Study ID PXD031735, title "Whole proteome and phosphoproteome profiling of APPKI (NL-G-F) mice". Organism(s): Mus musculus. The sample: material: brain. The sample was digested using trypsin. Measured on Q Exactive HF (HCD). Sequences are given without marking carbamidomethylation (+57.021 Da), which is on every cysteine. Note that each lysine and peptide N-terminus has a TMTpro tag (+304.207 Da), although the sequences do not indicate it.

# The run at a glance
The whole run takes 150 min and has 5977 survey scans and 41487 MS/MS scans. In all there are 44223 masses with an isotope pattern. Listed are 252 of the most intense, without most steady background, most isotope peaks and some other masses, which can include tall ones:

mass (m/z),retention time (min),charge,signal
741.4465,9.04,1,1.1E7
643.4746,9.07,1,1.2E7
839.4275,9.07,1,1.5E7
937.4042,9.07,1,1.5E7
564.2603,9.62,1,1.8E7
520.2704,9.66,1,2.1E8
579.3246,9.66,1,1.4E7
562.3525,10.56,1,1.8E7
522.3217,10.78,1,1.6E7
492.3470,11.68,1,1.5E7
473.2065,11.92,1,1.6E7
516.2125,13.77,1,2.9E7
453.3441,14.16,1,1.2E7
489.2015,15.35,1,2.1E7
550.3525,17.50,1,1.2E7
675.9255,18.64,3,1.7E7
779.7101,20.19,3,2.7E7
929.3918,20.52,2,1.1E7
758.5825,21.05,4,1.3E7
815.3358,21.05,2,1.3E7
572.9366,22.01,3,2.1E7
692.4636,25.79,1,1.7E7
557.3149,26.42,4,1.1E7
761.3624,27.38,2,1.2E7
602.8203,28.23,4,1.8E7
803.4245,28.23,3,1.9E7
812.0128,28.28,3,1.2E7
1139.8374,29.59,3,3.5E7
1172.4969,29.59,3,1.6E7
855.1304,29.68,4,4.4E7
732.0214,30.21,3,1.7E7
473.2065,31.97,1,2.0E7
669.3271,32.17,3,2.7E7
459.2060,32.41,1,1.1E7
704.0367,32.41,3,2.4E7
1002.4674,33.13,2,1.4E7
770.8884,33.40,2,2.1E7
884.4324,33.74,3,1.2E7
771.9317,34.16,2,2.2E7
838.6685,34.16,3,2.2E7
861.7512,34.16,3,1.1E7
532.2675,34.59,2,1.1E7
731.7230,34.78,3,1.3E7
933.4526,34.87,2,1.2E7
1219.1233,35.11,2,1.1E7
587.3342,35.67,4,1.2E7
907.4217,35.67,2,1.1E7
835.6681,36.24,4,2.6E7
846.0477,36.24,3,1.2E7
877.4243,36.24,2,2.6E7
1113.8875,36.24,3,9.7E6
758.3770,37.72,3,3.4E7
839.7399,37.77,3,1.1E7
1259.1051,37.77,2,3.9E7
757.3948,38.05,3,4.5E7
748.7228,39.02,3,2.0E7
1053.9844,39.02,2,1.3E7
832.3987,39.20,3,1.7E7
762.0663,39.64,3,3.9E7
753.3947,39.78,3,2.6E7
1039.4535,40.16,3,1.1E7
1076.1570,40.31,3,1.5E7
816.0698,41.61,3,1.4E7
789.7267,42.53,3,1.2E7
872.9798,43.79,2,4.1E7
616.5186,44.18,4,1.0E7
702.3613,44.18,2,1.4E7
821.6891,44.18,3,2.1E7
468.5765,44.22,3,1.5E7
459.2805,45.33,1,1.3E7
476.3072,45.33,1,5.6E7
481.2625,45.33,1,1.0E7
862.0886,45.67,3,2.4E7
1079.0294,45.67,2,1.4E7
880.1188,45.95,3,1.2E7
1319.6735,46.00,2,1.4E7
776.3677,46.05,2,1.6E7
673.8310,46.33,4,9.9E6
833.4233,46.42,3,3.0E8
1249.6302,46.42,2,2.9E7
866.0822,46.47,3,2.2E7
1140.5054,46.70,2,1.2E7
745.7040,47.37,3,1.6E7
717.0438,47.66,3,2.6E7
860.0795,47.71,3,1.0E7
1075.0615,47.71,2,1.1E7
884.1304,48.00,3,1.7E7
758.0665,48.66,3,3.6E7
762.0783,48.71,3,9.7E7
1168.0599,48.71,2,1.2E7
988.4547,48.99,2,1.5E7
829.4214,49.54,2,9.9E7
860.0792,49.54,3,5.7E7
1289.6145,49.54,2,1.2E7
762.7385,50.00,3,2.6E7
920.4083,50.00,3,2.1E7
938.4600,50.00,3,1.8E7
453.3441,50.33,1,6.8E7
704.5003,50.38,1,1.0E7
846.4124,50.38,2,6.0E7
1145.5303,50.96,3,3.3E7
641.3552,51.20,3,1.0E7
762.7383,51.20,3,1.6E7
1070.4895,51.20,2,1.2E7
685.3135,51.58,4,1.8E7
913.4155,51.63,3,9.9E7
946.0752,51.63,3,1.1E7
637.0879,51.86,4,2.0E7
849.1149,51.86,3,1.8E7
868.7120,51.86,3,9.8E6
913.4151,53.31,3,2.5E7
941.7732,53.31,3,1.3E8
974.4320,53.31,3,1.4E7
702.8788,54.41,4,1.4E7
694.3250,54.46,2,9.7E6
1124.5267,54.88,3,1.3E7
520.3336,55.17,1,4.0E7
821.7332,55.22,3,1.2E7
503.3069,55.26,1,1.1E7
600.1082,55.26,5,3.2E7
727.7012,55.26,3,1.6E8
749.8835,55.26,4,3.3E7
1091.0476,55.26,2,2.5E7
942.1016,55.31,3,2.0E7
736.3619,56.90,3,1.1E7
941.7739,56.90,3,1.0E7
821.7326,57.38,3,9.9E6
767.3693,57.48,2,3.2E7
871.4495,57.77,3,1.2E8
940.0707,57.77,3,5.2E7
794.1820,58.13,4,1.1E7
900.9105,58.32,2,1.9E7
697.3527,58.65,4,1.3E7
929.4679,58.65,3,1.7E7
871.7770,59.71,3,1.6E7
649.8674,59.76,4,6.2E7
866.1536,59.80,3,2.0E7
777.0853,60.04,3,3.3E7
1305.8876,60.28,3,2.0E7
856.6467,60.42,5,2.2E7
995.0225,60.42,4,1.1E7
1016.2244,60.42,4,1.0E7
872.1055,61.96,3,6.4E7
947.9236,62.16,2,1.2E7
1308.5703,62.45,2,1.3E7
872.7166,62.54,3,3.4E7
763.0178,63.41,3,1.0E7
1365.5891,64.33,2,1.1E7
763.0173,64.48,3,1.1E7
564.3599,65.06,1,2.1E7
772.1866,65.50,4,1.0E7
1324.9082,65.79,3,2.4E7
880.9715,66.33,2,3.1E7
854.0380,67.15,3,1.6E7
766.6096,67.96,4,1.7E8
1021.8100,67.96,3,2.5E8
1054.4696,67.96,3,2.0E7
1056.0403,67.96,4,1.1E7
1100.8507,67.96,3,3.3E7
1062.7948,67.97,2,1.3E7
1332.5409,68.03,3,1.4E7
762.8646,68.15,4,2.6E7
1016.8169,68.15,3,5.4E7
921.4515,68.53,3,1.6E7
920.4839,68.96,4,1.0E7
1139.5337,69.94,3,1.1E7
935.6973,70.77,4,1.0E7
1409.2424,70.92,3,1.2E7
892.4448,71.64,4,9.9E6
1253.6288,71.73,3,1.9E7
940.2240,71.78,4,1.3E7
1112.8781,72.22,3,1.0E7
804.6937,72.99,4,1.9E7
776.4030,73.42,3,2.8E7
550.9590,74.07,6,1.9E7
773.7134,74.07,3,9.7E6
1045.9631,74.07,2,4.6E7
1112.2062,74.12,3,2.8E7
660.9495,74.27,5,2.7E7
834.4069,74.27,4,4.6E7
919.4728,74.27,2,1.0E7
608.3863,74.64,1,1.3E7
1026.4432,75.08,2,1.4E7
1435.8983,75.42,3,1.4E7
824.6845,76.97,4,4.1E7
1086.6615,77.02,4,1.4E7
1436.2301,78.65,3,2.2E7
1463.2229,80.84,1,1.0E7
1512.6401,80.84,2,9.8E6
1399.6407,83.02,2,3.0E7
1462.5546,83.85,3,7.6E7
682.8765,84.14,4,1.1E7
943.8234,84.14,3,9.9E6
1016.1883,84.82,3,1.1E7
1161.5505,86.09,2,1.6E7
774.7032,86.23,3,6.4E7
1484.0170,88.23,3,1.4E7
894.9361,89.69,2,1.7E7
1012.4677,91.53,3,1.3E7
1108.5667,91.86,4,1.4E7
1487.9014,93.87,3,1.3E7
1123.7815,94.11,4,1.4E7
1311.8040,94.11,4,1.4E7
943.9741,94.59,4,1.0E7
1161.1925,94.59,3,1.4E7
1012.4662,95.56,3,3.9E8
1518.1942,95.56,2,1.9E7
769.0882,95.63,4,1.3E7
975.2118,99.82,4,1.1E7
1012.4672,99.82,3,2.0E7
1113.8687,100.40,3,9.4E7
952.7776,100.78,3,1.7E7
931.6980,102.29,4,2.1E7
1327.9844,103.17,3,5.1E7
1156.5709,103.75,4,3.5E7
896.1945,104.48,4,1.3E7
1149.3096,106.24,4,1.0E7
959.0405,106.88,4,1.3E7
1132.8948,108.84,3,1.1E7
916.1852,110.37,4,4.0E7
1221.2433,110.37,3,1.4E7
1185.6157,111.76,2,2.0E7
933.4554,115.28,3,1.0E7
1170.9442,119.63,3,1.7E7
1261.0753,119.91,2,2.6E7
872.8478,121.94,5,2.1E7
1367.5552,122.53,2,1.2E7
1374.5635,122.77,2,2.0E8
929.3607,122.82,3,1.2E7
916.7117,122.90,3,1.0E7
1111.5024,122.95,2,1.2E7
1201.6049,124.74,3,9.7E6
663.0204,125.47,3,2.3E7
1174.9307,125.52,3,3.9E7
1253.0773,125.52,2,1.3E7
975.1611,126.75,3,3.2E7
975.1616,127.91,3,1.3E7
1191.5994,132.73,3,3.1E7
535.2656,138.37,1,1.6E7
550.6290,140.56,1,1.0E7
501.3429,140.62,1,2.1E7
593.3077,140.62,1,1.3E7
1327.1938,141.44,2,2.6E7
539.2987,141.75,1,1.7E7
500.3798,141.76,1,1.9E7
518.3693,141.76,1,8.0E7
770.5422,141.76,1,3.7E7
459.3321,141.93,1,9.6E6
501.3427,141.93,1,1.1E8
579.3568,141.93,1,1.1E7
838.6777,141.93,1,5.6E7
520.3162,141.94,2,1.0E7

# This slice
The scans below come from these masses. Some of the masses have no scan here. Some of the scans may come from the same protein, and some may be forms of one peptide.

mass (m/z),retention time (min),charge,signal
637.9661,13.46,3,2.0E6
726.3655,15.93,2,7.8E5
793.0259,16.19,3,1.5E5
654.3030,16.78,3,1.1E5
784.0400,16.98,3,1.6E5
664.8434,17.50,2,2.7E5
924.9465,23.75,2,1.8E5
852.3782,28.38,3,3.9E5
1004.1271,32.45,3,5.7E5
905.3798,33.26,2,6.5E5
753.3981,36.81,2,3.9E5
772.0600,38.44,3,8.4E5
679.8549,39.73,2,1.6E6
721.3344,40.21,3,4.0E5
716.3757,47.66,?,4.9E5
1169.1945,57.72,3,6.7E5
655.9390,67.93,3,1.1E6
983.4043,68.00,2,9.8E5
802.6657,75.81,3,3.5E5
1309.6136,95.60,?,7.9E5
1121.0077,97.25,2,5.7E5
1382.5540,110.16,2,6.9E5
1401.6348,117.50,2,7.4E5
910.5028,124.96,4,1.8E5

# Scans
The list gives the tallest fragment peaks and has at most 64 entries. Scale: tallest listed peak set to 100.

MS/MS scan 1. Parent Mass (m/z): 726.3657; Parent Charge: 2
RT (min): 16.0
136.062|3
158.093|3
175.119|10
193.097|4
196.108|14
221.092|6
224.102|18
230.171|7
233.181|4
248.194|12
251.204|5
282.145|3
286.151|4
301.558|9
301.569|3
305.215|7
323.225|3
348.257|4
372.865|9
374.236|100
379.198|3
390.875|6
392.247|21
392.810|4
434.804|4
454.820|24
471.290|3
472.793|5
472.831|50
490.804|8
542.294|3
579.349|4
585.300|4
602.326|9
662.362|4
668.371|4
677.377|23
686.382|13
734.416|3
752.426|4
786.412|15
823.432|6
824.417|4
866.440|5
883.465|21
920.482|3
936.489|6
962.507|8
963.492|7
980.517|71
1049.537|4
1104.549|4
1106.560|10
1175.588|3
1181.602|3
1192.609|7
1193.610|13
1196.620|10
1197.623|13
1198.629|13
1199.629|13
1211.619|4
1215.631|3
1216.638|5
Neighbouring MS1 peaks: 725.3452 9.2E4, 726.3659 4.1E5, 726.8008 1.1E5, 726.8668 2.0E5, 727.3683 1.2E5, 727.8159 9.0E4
Shortlist: {"S(+79.97)PPPSPTTQR": 0.99}
Peak labels:
y1-NH3	158.093
y1	175.119
internal-PPS	282.145
y2-NH3	286.151
whole tag	305.215
internal-PPPS	379.198
b2-H3PO4	471.290
y5-NH3	585.300
y5	602.326
parent-H3PO4 2+	677.377
b5-H3PO4	752.426
y7	786.412
y8-NH3	866.440
y8	883.465
y9-H2O	962.507
y9-NH3	963.492
y9	980.517

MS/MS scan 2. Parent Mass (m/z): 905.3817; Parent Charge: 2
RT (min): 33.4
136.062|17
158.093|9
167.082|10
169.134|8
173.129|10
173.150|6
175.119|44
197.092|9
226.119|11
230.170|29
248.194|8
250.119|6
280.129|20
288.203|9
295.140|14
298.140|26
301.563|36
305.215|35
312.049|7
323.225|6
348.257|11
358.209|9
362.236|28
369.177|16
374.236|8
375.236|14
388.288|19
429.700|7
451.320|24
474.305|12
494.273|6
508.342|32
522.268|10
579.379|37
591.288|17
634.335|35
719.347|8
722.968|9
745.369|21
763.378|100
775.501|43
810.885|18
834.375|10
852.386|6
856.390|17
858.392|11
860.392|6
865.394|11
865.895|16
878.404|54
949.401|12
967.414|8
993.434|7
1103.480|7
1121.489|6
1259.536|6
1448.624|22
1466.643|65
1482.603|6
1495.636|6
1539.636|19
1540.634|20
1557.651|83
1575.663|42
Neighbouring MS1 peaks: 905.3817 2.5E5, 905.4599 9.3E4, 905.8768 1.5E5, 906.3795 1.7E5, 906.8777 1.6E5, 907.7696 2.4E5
Shortlist: {"GCS(+79.97)QDDECVSLR": 0.99}
Peak labels:
y1-NH3	158.093
y1	175.119
y2	288.203
whole tag	305.215
y3-NH3	358.209
b1	362.236
y3	375.236
y4	474.305
a2	494.273
b2	522.268
b3-H3PO4	591.288
y5	634.335
b4-H3PO4	719.347
y6-H2O	745.369
y6	763.378
b5-H3PO4	834.375
parent-H3PO4 2+	856.390
y7-H2O	860.392
y7	878.404
b6-H3PO4	949.401
y8	993.434
y9-H2O	1103.480
y9	1121.489

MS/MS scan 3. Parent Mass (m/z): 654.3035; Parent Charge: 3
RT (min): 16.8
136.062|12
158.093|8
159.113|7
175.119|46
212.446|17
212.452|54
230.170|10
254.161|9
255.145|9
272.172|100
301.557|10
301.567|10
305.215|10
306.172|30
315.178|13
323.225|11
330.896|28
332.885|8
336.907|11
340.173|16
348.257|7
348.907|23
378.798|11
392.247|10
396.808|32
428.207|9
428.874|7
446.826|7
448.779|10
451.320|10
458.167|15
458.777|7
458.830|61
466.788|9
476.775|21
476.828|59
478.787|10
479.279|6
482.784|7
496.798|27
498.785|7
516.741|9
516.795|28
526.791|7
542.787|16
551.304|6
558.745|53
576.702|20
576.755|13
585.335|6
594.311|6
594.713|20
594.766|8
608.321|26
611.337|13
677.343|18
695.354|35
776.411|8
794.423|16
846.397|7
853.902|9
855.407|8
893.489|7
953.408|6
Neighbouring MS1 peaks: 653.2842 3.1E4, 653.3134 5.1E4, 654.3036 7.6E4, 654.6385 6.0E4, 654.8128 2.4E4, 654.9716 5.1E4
Shortlist: {"SSESVVDEDGGRS(+79.97)PR": 0.99}
Peak labels:
y1-NH3	158.093
y1	175.119
y2-H2O	254.161
y2-NH3	255.145
y2	272.172
whole tag	305.215
y6-H3PO4 2+	306.172
b1	392.247
y8-H3PO4 2+	428.207
b2	479.279
b3	608.321
y6-H3PO4	611.337
b4-H2O	677.343
b4	695.354
b5-H2O	776.411
b5	794.423
y8-H3PO4	855.407
b6	893.489

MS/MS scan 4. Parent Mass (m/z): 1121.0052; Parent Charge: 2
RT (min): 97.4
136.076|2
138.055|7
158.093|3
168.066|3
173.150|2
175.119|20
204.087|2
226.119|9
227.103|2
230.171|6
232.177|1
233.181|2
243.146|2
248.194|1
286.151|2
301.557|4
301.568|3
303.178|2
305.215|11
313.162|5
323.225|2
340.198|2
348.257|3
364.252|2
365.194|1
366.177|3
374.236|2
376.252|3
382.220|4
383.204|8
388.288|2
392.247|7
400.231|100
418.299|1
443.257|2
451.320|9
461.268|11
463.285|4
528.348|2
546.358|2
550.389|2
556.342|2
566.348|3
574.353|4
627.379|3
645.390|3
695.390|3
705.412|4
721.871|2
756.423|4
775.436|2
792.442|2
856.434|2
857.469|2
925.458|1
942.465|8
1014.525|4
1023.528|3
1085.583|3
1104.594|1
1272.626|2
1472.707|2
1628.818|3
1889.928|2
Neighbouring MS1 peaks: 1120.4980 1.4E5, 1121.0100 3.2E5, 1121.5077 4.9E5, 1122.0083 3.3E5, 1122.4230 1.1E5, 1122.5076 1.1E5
Shortlist: {"SS(+79.97)LAETLDS(+79.97)TGSLDPQR": 0.30, "SS(+79.97)LAETLDSTGS(+79.97)LDPQR": 0.20, "SS(+79.97)LAETLDST(+79.97)GSLDPQR": 0.15, "SSLAET(+79.97)LDS(+79.97)TGSLDPQR": 0.10, "something unlisted": 0.25}
Positional isomers that this scan does not fully resolve.
Peak labels (top candidate):
y1-NH3	158.093
y1	175.119
internal-PQ	226.119
y2-NH3	286.151
y2	303.178
whole tag	305.215
a1	364.252
y3-H2O	382.220
y3-NH3	383.204
b1	392.247
y3	400.231
b2-H3PO4	461.268
b3-H3PO4	574.353
b4-H3PO4	645.390
y9-H3PO4	942.465

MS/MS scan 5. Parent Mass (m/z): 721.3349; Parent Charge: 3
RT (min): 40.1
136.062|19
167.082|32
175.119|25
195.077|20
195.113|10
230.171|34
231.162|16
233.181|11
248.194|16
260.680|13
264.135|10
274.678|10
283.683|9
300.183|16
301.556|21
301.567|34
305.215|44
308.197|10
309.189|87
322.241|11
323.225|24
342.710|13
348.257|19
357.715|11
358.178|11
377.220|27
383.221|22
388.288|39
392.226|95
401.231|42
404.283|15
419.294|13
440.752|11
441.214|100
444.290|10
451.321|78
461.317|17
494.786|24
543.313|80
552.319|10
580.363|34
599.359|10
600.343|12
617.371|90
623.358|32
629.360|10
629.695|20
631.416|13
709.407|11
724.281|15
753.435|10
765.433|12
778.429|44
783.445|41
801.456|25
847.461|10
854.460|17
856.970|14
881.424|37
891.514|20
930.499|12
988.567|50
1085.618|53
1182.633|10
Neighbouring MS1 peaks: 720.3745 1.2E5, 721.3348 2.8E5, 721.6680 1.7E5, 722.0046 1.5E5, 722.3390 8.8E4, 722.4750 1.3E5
Shortlist: {"RSS(+79.97)PS(+79.97)PPLS(+79.97)EEK": 0.95}
Peak labels:
internal-PP	195.113
b1 2+	231.162
b2 2+	274.678
whole tag	305.215
internal-PPL	308.197
b3-H3PO4 2+	309.189
b4-H3PO4 2+	357.715
b3 2+	358.178
b5-H3PO4 2+	441.214
y1	451.321
b1	461.317
y6-H3PO4 2+	494.786
y7-H3PO4 2+	543.313
y2	580.363
b3-H3PO4	617.371
y3	709.407
y4-H3PO4	778.429
b5-H3PO4	881.424
y5-H3PO4	891.514
y6-H3PO4	988.567
y7-H3PO4	1085.618

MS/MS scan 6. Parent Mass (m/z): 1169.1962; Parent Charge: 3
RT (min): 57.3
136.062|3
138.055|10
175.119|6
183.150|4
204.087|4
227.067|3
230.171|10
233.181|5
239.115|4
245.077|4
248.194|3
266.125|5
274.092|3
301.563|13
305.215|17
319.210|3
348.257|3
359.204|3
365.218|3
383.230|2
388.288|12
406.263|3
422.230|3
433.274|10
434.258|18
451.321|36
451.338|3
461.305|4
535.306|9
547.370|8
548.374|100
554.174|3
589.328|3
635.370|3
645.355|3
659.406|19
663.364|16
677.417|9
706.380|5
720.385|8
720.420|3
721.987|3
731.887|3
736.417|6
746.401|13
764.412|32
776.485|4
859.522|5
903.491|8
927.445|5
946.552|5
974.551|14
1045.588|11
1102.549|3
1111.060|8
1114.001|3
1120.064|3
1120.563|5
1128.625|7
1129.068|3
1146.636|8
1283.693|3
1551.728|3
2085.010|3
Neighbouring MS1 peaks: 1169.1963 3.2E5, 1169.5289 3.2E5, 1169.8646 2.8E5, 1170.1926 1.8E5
Shortlist: {"ETQTPLATHQS(+79.97)EEDEEDEEM(+15.99)VEPK": 0.99}
Peak labels:
internal-ED-H2O	227.067
internal-TH	239.115
internal-ED	245.077
internal-HQ	266.125
whole tag	305.215
internal-TPLA	383.230
a1	406.263
b1	434.258
y1	451.321
b2	535.306
y2	548.374
a3	635.370
b3-H2O	645.355
y3-H2O	659.406
b3	663.364
y3	677.417
b10 2+	706.380
a4	736.417
b4-H2O	746.401
b4	764.412
y4	776.485
y5-CH4SO	859.522
b14-H3PO4 2+	927.445
a6	946.552
b6	974.551
b7	1045.588
b17-H3PO4 2+	1114.001
b8-H2O	1128.625
b8	1146.636
b9	1283.693

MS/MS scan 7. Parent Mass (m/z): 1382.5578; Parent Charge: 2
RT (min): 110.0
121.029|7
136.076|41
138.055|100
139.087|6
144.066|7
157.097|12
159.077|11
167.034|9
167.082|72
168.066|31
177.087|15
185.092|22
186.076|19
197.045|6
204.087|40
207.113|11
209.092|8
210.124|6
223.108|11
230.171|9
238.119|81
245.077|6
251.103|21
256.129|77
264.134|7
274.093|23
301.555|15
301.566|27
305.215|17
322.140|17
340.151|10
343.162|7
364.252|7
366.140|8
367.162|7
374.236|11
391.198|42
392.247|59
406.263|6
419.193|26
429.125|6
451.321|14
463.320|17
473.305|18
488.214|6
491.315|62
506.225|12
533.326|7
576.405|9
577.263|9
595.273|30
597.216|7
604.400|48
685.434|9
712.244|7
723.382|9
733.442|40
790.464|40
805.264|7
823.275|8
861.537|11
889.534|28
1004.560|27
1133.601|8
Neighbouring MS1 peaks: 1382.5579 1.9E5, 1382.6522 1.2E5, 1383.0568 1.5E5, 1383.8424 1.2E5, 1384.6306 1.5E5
Shortlist: {"SVIEGVDEDS(+79.97)DLS(+79.97)DDEPSAYSA": 0.95}
Peak labels:
imm Y	136.076
y2-H2O	159.077
y2	177.087
internal-PSA-H2O	238.119
internal-PSA	256.129
whole tag	305.215
y3-H2O	322.140
y3	340.151
a1	364.252
b1	392.247
internal-PSAY	419.193
a2	463.320
b2-H2O	473.305
b2	491.315
internal-PSAYS	506.225
a3	576.405
y6-H2O	577.263
y6	595.273
b3	604.400
b4	733.442
b5	790.464
a6	861.537
b6	889.534
b7	1004.560
b8	1133.601

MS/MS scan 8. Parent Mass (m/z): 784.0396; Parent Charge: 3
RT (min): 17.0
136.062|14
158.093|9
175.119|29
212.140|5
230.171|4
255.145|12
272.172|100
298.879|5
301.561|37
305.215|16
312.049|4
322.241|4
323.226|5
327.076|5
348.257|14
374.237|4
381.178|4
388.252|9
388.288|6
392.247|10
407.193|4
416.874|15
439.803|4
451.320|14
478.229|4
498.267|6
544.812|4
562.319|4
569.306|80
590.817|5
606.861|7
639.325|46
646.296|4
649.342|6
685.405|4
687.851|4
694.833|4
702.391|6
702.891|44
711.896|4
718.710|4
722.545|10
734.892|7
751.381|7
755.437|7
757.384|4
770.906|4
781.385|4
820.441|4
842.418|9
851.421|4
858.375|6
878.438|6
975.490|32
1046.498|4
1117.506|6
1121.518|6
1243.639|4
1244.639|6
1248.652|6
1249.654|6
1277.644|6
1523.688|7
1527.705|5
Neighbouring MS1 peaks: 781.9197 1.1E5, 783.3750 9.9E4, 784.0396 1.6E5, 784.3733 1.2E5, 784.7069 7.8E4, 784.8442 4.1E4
Shortlist: {"STQSGSERAS(+79.97)PPPDAPEPR": 0.30, "ST(+79.97)QSGSERASPPPDAPEPR": 0.30, "STQS(+79.97)GSERASPPPDAPEPR": 0.15, "STQSGS(+79.97)ERASPPPDAPEPR": 0.05, "something unlisted": 0.20}
Positional isomers that this scan does not fully resolve.
Peak labels (top candidate):
y1-NH3	158.093
y1	175.119
y2-NH3	255.145
y2	272.172
whole tag	305.215
internal-PPDA	381.178
b1	392.247
internal-PPPD	407.193
internal-PPPDA	478.229
y4	498.267
y5	569.306
b10-H3PO4 2+	639.325
b11-H3PO4 2+	687.851
parent-H3PO4 3+	751.381
y7	781.385
b14-H3PO4 2+	842.418
y8	878.438
y9	975.490
b10-H3PO4	1277.644

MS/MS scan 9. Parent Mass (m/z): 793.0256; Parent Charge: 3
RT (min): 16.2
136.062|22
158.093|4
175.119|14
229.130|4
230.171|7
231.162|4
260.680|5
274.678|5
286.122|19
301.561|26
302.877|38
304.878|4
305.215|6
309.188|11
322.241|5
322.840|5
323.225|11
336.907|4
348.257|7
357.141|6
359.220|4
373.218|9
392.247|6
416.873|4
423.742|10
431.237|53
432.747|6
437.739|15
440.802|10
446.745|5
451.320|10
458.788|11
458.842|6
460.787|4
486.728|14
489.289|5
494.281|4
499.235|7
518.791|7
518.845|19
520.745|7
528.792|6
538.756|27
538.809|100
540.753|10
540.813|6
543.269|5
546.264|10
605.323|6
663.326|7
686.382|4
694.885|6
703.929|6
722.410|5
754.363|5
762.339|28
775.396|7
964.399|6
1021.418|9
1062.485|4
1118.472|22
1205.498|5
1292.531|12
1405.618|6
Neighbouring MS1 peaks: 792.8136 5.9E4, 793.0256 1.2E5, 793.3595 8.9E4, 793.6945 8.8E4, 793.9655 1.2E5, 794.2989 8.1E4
Shortlist: {"RSS(+79.97)QELSSPGSDSEDAGGAR": 0.75, "RS(+79.97)SQELSSPGSDSEDAGGAR": 0.25}
Positional isomers that this scan does not fully resolve.
Peak labels (top candidate):
y1-NH3	158.093
y1	175.119
y2-NH3	229.130
b1 2+	231.162
b2 2+	274.678
whole tag	305.215
b3-H3PO4 2+	309.188
internal-PGSD	357.141
b4-H3PO4 2+	373.218
y5	431.237
b5-H3PO4 2+	437.739
b5 2+	486.728
b6-H3PO4 2+	494.281
b6 2+	543.269
y6	546.264
y8	762.339
y10	964.399
y11	1021.418
y12	1118.472
y13	1205.498
y14	1292.531
y15	1405.618

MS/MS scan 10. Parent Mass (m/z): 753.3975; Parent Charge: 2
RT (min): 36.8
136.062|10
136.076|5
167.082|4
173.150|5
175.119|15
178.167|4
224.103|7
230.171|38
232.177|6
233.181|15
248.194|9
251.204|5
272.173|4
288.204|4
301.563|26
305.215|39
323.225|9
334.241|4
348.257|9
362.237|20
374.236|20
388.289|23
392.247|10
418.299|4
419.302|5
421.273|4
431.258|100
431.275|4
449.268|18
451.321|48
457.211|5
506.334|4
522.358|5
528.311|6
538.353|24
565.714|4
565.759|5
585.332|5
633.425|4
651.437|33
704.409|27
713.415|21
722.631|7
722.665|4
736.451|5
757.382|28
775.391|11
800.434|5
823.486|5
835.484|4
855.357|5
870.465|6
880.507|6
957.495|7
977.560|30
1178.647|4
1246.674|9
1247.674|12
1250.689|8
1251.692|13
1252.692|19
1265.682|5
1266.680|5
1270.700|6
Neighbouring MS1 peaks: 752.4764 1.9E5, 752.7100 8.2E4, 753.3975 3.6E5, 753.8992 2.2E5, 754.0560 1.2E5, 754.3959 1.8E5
Shortlist: {"GS(+79.97)PGGDLSK": 0.99}
Peak labels:
whole tag	305.215
a1	334.241
b1	362.237
b2-H3PO4	431.258
y1	451.321
b3-H3PO4	528.311
y2	538.353
b4-H3PO4	585.332
y3-H2O	633.425
y3	651.437
parent-H3PO4 2+	704.409
b6-H3PO4	757.382
y5	823.486
b6	855.357
b7-H3PO4	870.465
y6	880.507
b8-H3PO4	957.495
y7	977.560

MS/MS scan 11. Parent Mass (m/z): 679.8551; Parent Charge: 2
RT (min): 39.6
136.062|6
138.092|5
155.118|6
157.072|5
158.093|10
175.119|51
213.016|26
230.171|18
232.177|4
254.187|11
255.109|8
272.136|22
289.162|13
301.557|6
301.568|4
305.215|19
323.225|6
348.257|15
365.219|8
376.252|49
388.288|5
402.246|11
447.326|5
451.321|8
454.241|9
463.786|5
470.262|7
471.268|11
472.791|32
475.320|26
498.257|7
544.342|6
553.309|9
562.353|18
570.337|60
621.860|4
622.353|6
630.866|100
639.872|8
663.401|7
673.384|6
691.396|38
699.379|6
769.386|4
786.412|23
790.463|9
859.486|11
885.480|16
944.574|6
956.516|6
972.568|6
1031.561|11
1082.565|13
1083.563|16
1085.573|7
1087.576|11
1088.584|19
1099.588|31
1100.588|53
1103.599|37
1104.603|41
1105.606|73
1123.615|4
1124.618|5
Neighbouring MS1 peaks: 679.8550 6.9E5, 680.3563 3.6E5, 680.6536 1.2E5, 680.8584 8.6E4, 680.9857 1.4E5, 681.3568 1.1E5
Shortlist: {"AVSEVS(+79.97)INR": 0.99}
Peak labels:
y1-NH3	158.093
y1	175.119
y2-NH3	272.136
y2	289.162
whole tag	305.215
a1	348.257
b1	376.252
y3	402.246
a2	447.326
y4-H3PO4	471.268
b2	475.320
b3-H2O	544.342
b3	562.353
y5-H3PO4	570.337
parent-H3PO4 2+	630.866
a4	663.401
b4-H2O	673.384
b4	691.396
y6-H3PO4	699.379
y7-H3PO4	786.412
b5	790.463
b6-H3PO4	859.486
y8-H3PO4	885.480
b7-H3PO4	972.568

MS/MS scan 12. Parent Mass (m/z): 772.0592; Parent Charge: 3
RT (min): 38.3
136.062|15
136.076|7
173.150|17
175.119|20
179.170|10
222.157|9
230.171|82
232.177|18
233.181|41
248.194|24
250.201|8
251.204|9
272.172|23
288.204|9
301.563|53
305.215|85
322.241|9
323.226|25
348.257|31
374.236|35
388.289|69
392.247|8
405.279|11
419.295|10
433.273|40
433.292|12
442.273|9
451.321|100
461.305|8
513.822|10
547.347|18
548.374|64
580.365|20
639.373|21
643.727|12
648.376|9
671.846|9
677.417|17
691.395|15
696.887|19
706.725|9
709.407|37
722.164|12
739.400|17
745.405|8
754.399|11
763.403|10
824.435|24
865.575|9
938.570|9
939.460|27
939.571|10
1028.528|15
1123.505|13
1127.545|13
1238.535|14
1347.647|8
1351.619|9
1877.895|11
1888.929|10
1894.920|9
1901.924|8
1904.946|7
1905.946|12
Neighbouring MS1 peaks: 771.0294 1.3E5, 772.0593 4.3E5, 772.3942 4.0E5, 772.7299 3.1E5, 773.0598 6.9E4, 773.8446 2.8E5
Shortlist: {"QKIDS(+79.97)DDDEEK": 0.99}
Peak labels:
whole tag	305.215
a1	405.279
b1	433.273
b2 2+	433.292
y1	451.321
b4 2+	547.347
y2	580.365
b6-H3PO4 2+	639.373
y3-H2O	691.395
b7-H3PO4 2+	696.887
y3	709.407
parent-H3PO4 3+	739.400
b8-H3PO4 2+	754.399
y4	824.435
b2	865.575
y5	939.460
y7-H3PO4	1123.505
y8-H3PO4	1238.535
y9-H3PO4	1351.619

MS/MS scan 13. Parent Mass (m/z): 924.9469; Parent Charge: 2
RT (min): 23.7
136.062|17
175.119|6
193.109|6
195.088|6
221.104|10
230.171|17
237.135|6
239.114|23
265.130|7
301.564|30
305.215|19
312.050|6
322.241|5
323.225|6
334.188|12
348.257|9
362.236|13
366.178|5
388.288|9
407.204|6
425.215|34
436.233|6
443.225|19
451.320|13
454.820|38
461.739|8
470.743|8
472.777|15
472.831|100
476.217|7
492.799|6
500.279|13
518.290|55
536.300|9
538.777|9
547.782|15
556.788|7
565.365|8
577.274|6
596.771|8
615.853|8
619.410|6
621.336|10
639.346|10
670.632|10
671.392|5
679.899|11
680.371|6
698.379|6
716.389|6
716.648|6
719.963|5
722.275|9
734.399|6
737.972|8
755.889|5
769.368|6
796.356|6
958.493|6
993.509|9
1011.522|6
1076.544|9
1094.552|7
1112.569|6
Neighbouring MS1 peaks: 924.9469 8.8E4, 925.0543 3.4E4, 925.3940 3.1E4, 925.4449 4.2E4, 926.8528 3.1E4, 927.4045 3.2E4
Shortlist: {"GSSPTHSAT(+79.97)PVHTSV": 0.70, "GSSPTHS(+79.97)ATPVHTSV": 0.15, "something unlisted": 0.15}
Positional isomers that this scan does not fully resolve.
Peak labels (top candidate):
whole tag	305.215
internal-PVH	334.188
b1	362.236
y4-H2O	425.215
y4	443.225
b7-H2O 2+	470.743
b3-H2O	518.290
b3	536.300
b9-H3PO4 2+	556.788
b9-H2O 2+	596.771
y6-H2O	621.336
y6	639.346
b5-H2O	716.389
b5	734.399
b7	958.493
b8-H2O	1011.522
b9-H3PO4	1112.569

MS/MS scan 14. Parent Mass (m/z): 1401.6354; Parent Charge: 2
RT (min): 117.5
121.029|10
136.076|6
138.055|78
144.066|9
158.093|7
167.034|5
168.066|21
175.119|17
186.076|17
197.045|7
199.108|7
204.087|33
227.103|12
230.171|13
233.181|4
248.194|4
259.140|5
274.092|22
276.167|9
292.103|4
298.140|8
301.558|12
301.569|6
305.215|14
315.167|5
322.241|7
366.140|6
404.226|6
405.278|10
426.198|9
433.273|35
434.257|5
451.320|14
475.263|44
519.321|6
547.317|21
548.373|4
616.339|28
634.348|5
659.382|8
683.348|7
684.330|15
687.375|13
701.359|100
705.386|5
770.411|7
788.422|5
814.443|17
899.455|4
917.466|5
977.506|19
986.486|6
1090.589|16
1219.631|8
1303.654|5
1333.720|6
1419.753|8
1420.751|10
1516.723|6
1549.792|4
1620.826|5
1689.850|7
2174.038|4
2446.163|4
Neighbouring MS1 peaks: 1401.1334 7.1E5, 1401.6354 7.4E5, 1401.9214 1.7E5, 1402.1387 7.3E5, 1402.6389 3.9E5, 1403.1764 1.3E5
Shortlist: {"QNSAT(+79.97)ES(+79.97)AESIEIYIPEAQTR via the M+1 peak": 0.90}
Peak labels:
imm Y	136.076
y1-NH3	158.093
y1	175.119
internal-PE-CO	199.108
internal-PE	227.103
y2-NH3	259.140
y2	276.167
internal-PEA	298.140
whole tag	305.215
y3	404.226
a1	405.278
internal-PEAQ	426.198
b1	433.273
y4	475.263
a2	519.321
b2	547.317
b3-H2O	616.339
b3	634.348
y6-H2O	683.348
y6-NH3	684.330
b4-H2O	687.375
y6	701.359
b4	705.386
b5-H3PO4	788.422
y7	814.443
b6-H3PO4	917.466
y8	977.506
y9	1090.589
y10	1219.631
y12	1419.753
y12 M+1	1420.751

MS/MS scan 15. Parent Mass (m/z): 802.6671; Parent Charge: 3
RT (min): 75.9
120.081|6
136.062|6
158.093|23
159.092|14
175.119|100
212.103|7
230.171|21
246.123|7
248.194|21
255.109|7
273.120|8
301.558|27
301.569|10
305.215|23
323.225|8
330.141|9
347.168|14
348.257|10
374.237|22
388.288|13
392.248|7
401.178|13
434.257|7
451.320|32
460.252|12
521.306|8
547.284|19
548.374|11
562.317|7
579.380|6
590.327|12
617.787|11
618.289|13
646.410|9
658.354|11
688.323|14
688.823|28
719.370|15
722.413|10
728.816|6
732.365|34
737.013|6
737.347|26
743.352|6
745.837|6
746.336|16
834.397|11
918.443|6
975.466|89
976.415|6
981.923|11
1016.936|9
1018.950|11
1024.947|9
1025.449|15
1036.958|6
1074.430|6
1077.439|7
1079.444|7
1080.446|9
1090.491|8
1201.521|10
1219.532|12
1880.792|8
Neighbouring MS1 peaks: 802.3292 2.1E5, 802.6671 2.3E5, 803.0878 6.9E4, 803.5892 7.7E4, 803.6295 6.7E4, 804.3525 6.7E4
Shortlist: {"S(+79.97)FS(+79.97)EDREDGWGQSLGDR via the M+1 peak": 0.99}
Peak labels:
imm F	120.081
y1-NH3	158.093
imm W	159.092
y1	175.119
y2-NH3	273.120
whole tag	305.215
y3-NH3	330.141
y3	347.168
internal-EDR	401.178
y4	460.252
b2-H3PO4	521.306
y5	547.284
y12 2+	688.323
y12 2+ M+1	688.823
y7	732.365
y13 2+	745.837
y13 2+ M+1	746.336
y8	918.443
y9	975.466
y10	1090.491
y11-H2O	1201.521
y11	1219.532

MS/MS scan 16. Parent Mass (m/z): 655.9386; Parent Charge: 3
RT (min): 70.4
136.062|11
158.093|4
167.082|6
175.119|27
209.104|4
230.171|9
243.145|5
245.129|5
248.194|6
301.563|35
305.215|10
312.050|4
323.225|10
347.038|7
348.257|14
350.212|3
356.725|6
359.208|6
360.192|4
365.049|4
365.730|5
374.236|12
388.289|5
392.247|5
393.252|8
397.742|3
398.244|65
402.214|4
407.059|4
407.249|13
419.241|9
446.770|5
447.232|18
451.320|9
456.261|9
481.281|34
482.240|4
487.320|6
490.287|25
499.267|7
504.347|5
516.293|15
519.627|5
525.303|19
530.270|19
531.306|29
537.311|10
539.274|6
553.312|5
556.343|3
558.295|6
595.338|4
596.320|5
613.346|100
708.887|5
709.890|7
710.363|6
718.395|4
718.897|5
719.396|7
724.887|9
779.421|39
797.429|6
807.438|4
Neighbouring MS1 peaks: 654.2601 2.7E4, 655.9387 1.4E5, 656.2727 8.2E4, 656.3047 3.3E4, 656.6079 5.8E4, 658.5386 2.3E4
Shortlist: {"S(+79.97)LS(+79.97)RT(+79.97)PS(+79.97)PPPFR": 0.85, "something unlisted": 0.15}
Peak labels:
y1-NH3	158.093
y1	175.119
whole tag	305.215
y3-NH3	402.214
y3	419.241
b2-H3PO4	487.320
y4-NH3	499.267
y4	516.293
y5-NH3	596.320
y5	613.346
y7-H3PO4	779.421

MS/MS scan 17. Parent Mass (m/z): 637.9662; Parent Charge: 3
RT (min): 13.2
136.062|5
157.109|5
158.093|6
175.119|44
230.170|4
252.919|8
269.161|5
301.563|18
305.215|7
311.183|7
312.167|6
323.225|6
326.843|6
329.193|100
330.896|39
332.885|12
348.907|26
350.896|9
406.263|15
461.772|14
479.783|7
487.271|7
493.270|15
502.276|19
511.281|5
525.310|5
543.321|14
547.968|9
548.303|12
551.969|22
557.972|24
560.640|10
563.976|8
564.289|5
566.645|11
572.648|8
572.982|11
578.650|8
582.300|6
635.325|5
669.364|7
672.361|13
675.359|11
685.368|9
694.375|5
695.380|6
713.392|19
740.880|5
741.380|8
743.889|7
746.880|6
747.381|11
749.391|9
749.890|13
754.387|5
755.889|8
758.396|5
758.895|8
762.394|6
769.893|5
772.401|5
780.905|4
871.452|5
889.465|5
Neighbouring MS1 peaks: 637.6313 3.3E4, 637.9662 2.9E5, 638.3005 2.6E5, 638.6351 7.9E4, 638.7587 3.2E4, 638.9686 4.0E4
Shortlist: {"THTS(+79.97)PPRAPSS(+79.97)PGR": 0.70, "THT(+79.97)SPPRAPSS(+79.97)PGR": 0.10, "something unlisted": 0.20}
Positional isomers that this scan does not fully resolve.
Peak labels (top candidate):
y1-H2O	157.109
y1-NH3	158.093
y1	175.119
whole tag	305.215
y3-H2O	311.183
y3-NH3	312.167
y3	329.193
b1	406.263
y10-H3PO4 2+	502.276
b2-H2O	525.310
b2	543.321
y6-H3PO4	582.300
b4-H3PO4	713.392

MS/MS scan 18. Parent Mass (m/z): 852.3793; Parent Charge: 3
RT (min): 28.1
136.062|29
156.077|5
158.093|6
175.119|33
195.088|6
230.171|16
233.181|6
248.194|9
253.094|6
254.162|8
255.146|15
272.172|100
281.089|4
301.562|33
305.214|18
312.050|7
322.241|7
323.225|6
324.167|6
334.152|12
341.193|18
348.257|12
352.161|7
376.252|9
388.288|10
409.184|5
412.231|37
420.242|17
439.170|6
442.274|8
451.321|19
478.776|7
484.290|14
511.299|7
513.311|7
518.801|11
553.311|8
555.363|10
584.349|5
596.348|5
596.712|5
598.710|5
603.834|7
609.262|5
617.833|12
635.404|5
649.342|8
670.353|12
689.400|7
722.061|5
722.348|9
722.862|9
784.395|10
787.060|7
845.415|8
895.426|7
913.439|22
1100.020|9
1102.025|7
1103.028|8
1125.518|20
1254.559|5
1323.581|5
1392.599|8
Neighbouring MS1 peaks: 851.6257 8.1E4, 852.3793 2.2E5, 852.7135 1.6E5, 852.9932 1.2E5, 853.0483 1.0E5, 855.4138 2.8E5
Shortlist: {"DKDS(+79.97)S(+79.97)EPDENPATEPR": 0.99}
Peak labels:
y1-NH3	158.093
y1	175.119
y2-H2O	254.162
y2-NH3	255.146
y2	272.172
whole tag	305.214
b1	420.242
b3 2+	484.290
b4-H3PO4 2+	518.801
y6	670.353
y7	784.395
y8-H2O	895.426
y8	913.439
y10	1125.518
y11	1254.559
y12-H3PO4	1323.581

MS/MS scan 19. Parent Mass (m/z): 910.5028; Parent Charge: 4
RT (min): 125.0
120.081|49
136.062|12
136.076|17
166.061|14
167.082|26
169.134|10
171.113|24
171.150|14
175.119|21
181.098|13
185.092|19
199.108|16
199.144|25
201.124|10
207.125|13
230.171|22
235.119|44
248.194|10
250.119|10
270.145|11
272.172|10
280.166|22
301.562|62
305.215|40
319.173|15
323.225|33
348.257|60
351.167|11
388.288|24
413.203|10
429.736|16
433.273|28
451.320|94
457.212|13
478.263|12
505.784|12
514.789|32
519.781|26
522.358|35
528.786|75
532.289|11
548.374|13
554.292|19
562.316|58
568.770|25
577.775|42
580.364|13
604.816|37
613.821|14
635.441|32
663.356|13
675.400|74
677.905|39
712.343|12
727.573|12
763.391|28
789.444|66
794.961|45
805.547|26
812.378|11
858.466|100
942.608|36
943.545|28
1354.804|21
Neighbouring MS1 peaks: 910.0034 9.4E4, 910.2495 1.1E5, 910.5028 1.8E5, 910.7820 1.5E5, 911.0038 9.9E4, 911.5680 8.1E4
Shortlist: {"QEINS(+79.97)PTSTVVVIPSIPHPSLNHGLLAK via the M+2 peak": 0.90}
Peak labels:
whole tag	305.215
b1	433.273
y1	451.320
y2	522.358
internal-PSIPH	532.289
b2	562.316
y3	635.441
b3	675.400
b4	789.444
y5	805.547
b5-H3PO4	858.466
y6	942.608

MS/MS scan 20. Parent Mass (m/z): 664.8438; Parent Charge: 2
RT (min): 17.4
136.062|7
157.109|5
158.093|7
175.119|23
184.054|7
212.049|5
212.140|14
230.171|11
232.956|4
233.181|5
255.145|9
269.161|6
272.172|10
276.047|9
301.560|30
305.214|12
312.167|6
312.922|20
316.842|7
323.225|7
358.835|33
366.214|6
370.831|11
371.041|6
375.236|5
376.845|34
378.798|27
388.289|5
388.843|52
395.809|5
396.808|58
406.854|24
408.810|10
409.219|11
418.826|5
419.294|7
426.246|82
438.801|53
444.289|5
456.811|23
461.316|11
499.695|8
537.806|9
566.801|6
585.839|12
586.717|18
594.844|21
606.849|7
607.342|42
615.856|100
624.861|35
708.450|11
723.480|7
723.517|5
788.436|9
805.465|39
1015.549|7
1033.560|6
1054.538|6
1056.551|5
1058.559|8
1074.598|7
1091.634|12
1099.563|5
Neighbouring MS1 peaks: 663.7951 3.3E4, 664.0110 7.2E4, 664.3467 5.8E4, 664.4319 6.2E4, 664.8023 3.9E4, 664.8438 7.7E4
Shortlist: {"RQFS(+79.97)PGPR": 0.99}
Peak labels:
y1-H2O	157.109
y1-NH3	158.093
y1	175.119
y2-NH3	255.145
y2	272.172
whole tag	305.214
y3-NH3	312.167
y4-NH3	409.219
y4	426.246
b1	461.316
parent-H3PO4 2+	615.856
a3	708.450
b4-H3PO4	805.465

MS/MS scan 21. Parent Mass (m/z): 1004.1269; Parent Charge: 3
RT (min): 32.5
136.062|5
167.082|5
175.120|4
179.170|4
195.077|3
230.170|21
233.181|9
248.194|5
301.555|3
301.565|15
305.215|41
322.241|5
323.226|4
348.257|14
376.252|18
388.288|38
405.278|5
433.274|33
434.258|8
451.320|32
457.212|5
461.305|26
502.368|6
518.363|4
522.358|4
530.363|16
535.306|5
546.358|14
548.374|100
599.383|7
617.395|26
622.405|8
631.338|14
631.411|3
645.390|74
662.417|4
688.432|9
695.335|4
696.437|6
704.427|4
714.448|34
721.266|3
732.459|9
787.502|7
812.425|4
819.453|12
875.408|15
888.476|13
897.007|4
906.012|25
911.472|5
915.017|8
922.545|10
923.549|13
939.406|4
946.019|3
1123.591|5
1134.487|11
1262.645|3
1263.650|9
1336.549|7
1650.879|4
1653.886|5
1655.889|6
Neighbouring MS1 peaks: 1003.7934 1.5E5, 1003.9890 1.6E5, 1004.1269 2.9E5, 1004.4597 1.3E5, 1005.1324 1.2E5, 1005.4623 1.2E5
Shortlist: {"AM(+15.99)GDEDS(+79.97)GDSDTSPKPS(+79.97)PK via the M+1 peak": 0.35, "AM(+15.99)GDEDSGDSDTS(+79.97)PKPS(+79.97)PK via the M+1 peak": 0.25, "AM(+15.99)GDEDSGDS(+79.97)DTSPKPS(+79.97)PK via the M+1 peak": 0.15, "AM(+15.99)GDEDSGDSDT(+79.97)SPKPS(+79.97)PK via the M+1 peak": 0.10}
Positional isomers that this scan does not fully resolve.
Peak labels (top candidate):
whole tag	305.215
a1	348.257
b1	376.252
y1	451.320
y2-H2O	530.363
y2	548.374
y3-H3PO4	617.395
y6-H3PO4 2+	622.405
b4-CH4SO	631.338
b4	695.335
y4-H3PO4	714.448
y4	812.425
b6-CH4SO	875.408
b6	939.406

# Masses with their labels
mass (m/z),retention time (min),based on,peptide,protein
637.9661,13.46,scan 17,THTS(+79.97)PPRAPSS(+79.97)PGR (site uncertain),Hepacam
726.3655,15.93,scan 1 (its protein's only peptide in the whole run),S(+79.97)PPPSPTTQR,Dnm3 (rests on one peptide)
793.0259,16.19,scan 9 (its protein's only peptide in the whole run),RSS(+79.97)QELSSPGSDSEDAGGAR (site uncertain),Mapk8ip2 (rests on one peptide)
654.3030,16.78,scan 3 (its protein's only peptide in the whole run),SSESVVDEDGGRS(+79.97)PR,Mast3 (rests on one peptide)
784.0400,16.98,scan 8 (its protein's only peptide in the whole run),STQSGSERAS(+79.97)PPPDAPEPR (site uncertain),Mapk4 (rests on one peptide)
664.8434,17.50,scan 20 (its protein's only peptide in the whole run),RQFS(+79.97)PGPR,Nbea (rests on one peptide)
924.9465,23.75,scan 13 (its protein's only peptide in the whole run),GSSPTHSAT(+79.97)PVHTSV (site uncertain),Mtmr1 (rests on one peptide)
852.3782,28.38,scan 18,DKDS(+79.97)S(+79.97)EPDENPATEPR,Hepacam
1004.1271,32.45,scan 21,AM(+15.99)GDEDS(+79.97)GDSDTSPKPS(+79.97)PK via the M+1 peak (site uncertain),Dlgap1
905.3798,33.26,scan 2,GCS(+79.97)QDDECVSLR,Dlgap1
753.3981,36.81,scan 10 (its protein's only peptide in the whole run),GS(+79.97)PGGDLSK,Srrm4 (rests on one peptide)
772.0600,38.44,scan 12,QKIDS(+79.97)DDDEEK,Iws1
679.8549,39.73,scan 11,AVSEVS(+79.97)INR,Dlgap1
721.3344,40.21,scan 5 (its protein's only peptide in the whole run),RSS(+79.97)PS(+79.97)PPLS(+79.97)EEK,Snx11 (rests on one peptide)
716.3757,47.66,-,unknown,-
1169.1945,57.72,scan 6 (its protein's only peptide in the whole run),ETQTPLATHQS(+79.97)EEDEEDEEM(+15.99)VEPK,Dync1i1 (rests on one peptide)
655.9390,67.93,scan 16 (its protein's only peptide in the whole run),S(+79.97)LS(+79.97)RT(+79.97)PS(+79.97)PPPFR,Rsrc2 (rests on one peptide)
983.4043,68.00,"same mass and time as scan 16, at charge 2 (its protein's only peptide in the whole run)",S(+79.97)LS(+79.97)RT(+79.97)PS(+79.97)PPPFR,Rsrc2 (rests on one peptide)
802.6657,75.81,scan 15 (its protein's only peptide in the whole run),S(+79.97)FS(+79.97)EDREDGWGQSLGDR via the M+1 peak,Mast3 (rests on one peptide)
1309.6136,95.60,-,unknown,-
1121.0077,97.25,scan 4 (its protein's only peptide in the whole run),SS(+79.97)LAETLDS(+79.97)TGSLDPQR (only a guess),"Slc23a2, if the peptide is right (rests on one peptide)"
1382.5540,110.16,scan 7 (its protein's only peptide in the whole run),SVIEGVDEDS(+79.97)DLS(+79.97)DDEPSAYSA,Lmbrd1 (rests on one peptide)
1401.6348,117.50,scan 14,QNSAT(+79.97)ES(+79.97)AESIEIYIPEAQTR via the M+1 peak,Dlgap1
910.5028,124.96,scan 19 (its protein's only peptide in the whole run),QEINS(+79.97)PTSTVVVIPSIPHPSLNHGLLAK via the M+2 peak,Nbea (rests on one peptide)

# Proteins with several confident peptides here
- Scans 2, 11, 14 and 21: 4 peptides of Disks large-associated protein 1 (Dlgap1, Q9D415). These scans cover residues 356-374, 416-424, 507-518 and 971-991 of its 992 residues.
- Scans 3 and 15: 2 peptides of Microtubule-associated serine/threonine-protein kinase 3 (Mast3, Q3U214). These scans cover residues 156-170 and 748-764 of its 1321 residues.
- Scans 17 and 18: 2 peptides of Hepatic and glial cell adhesion molecule (Hepacam, Q640R3). These scans cover residues 317-332 and 376-389 of its 418 residues.
- Scans 19 and 20: 2 peptides of Neurobeachin (Nbea, Q9EPN1). These scans cover residues 1308-1315 and 1592-1619 of its 2936 residues.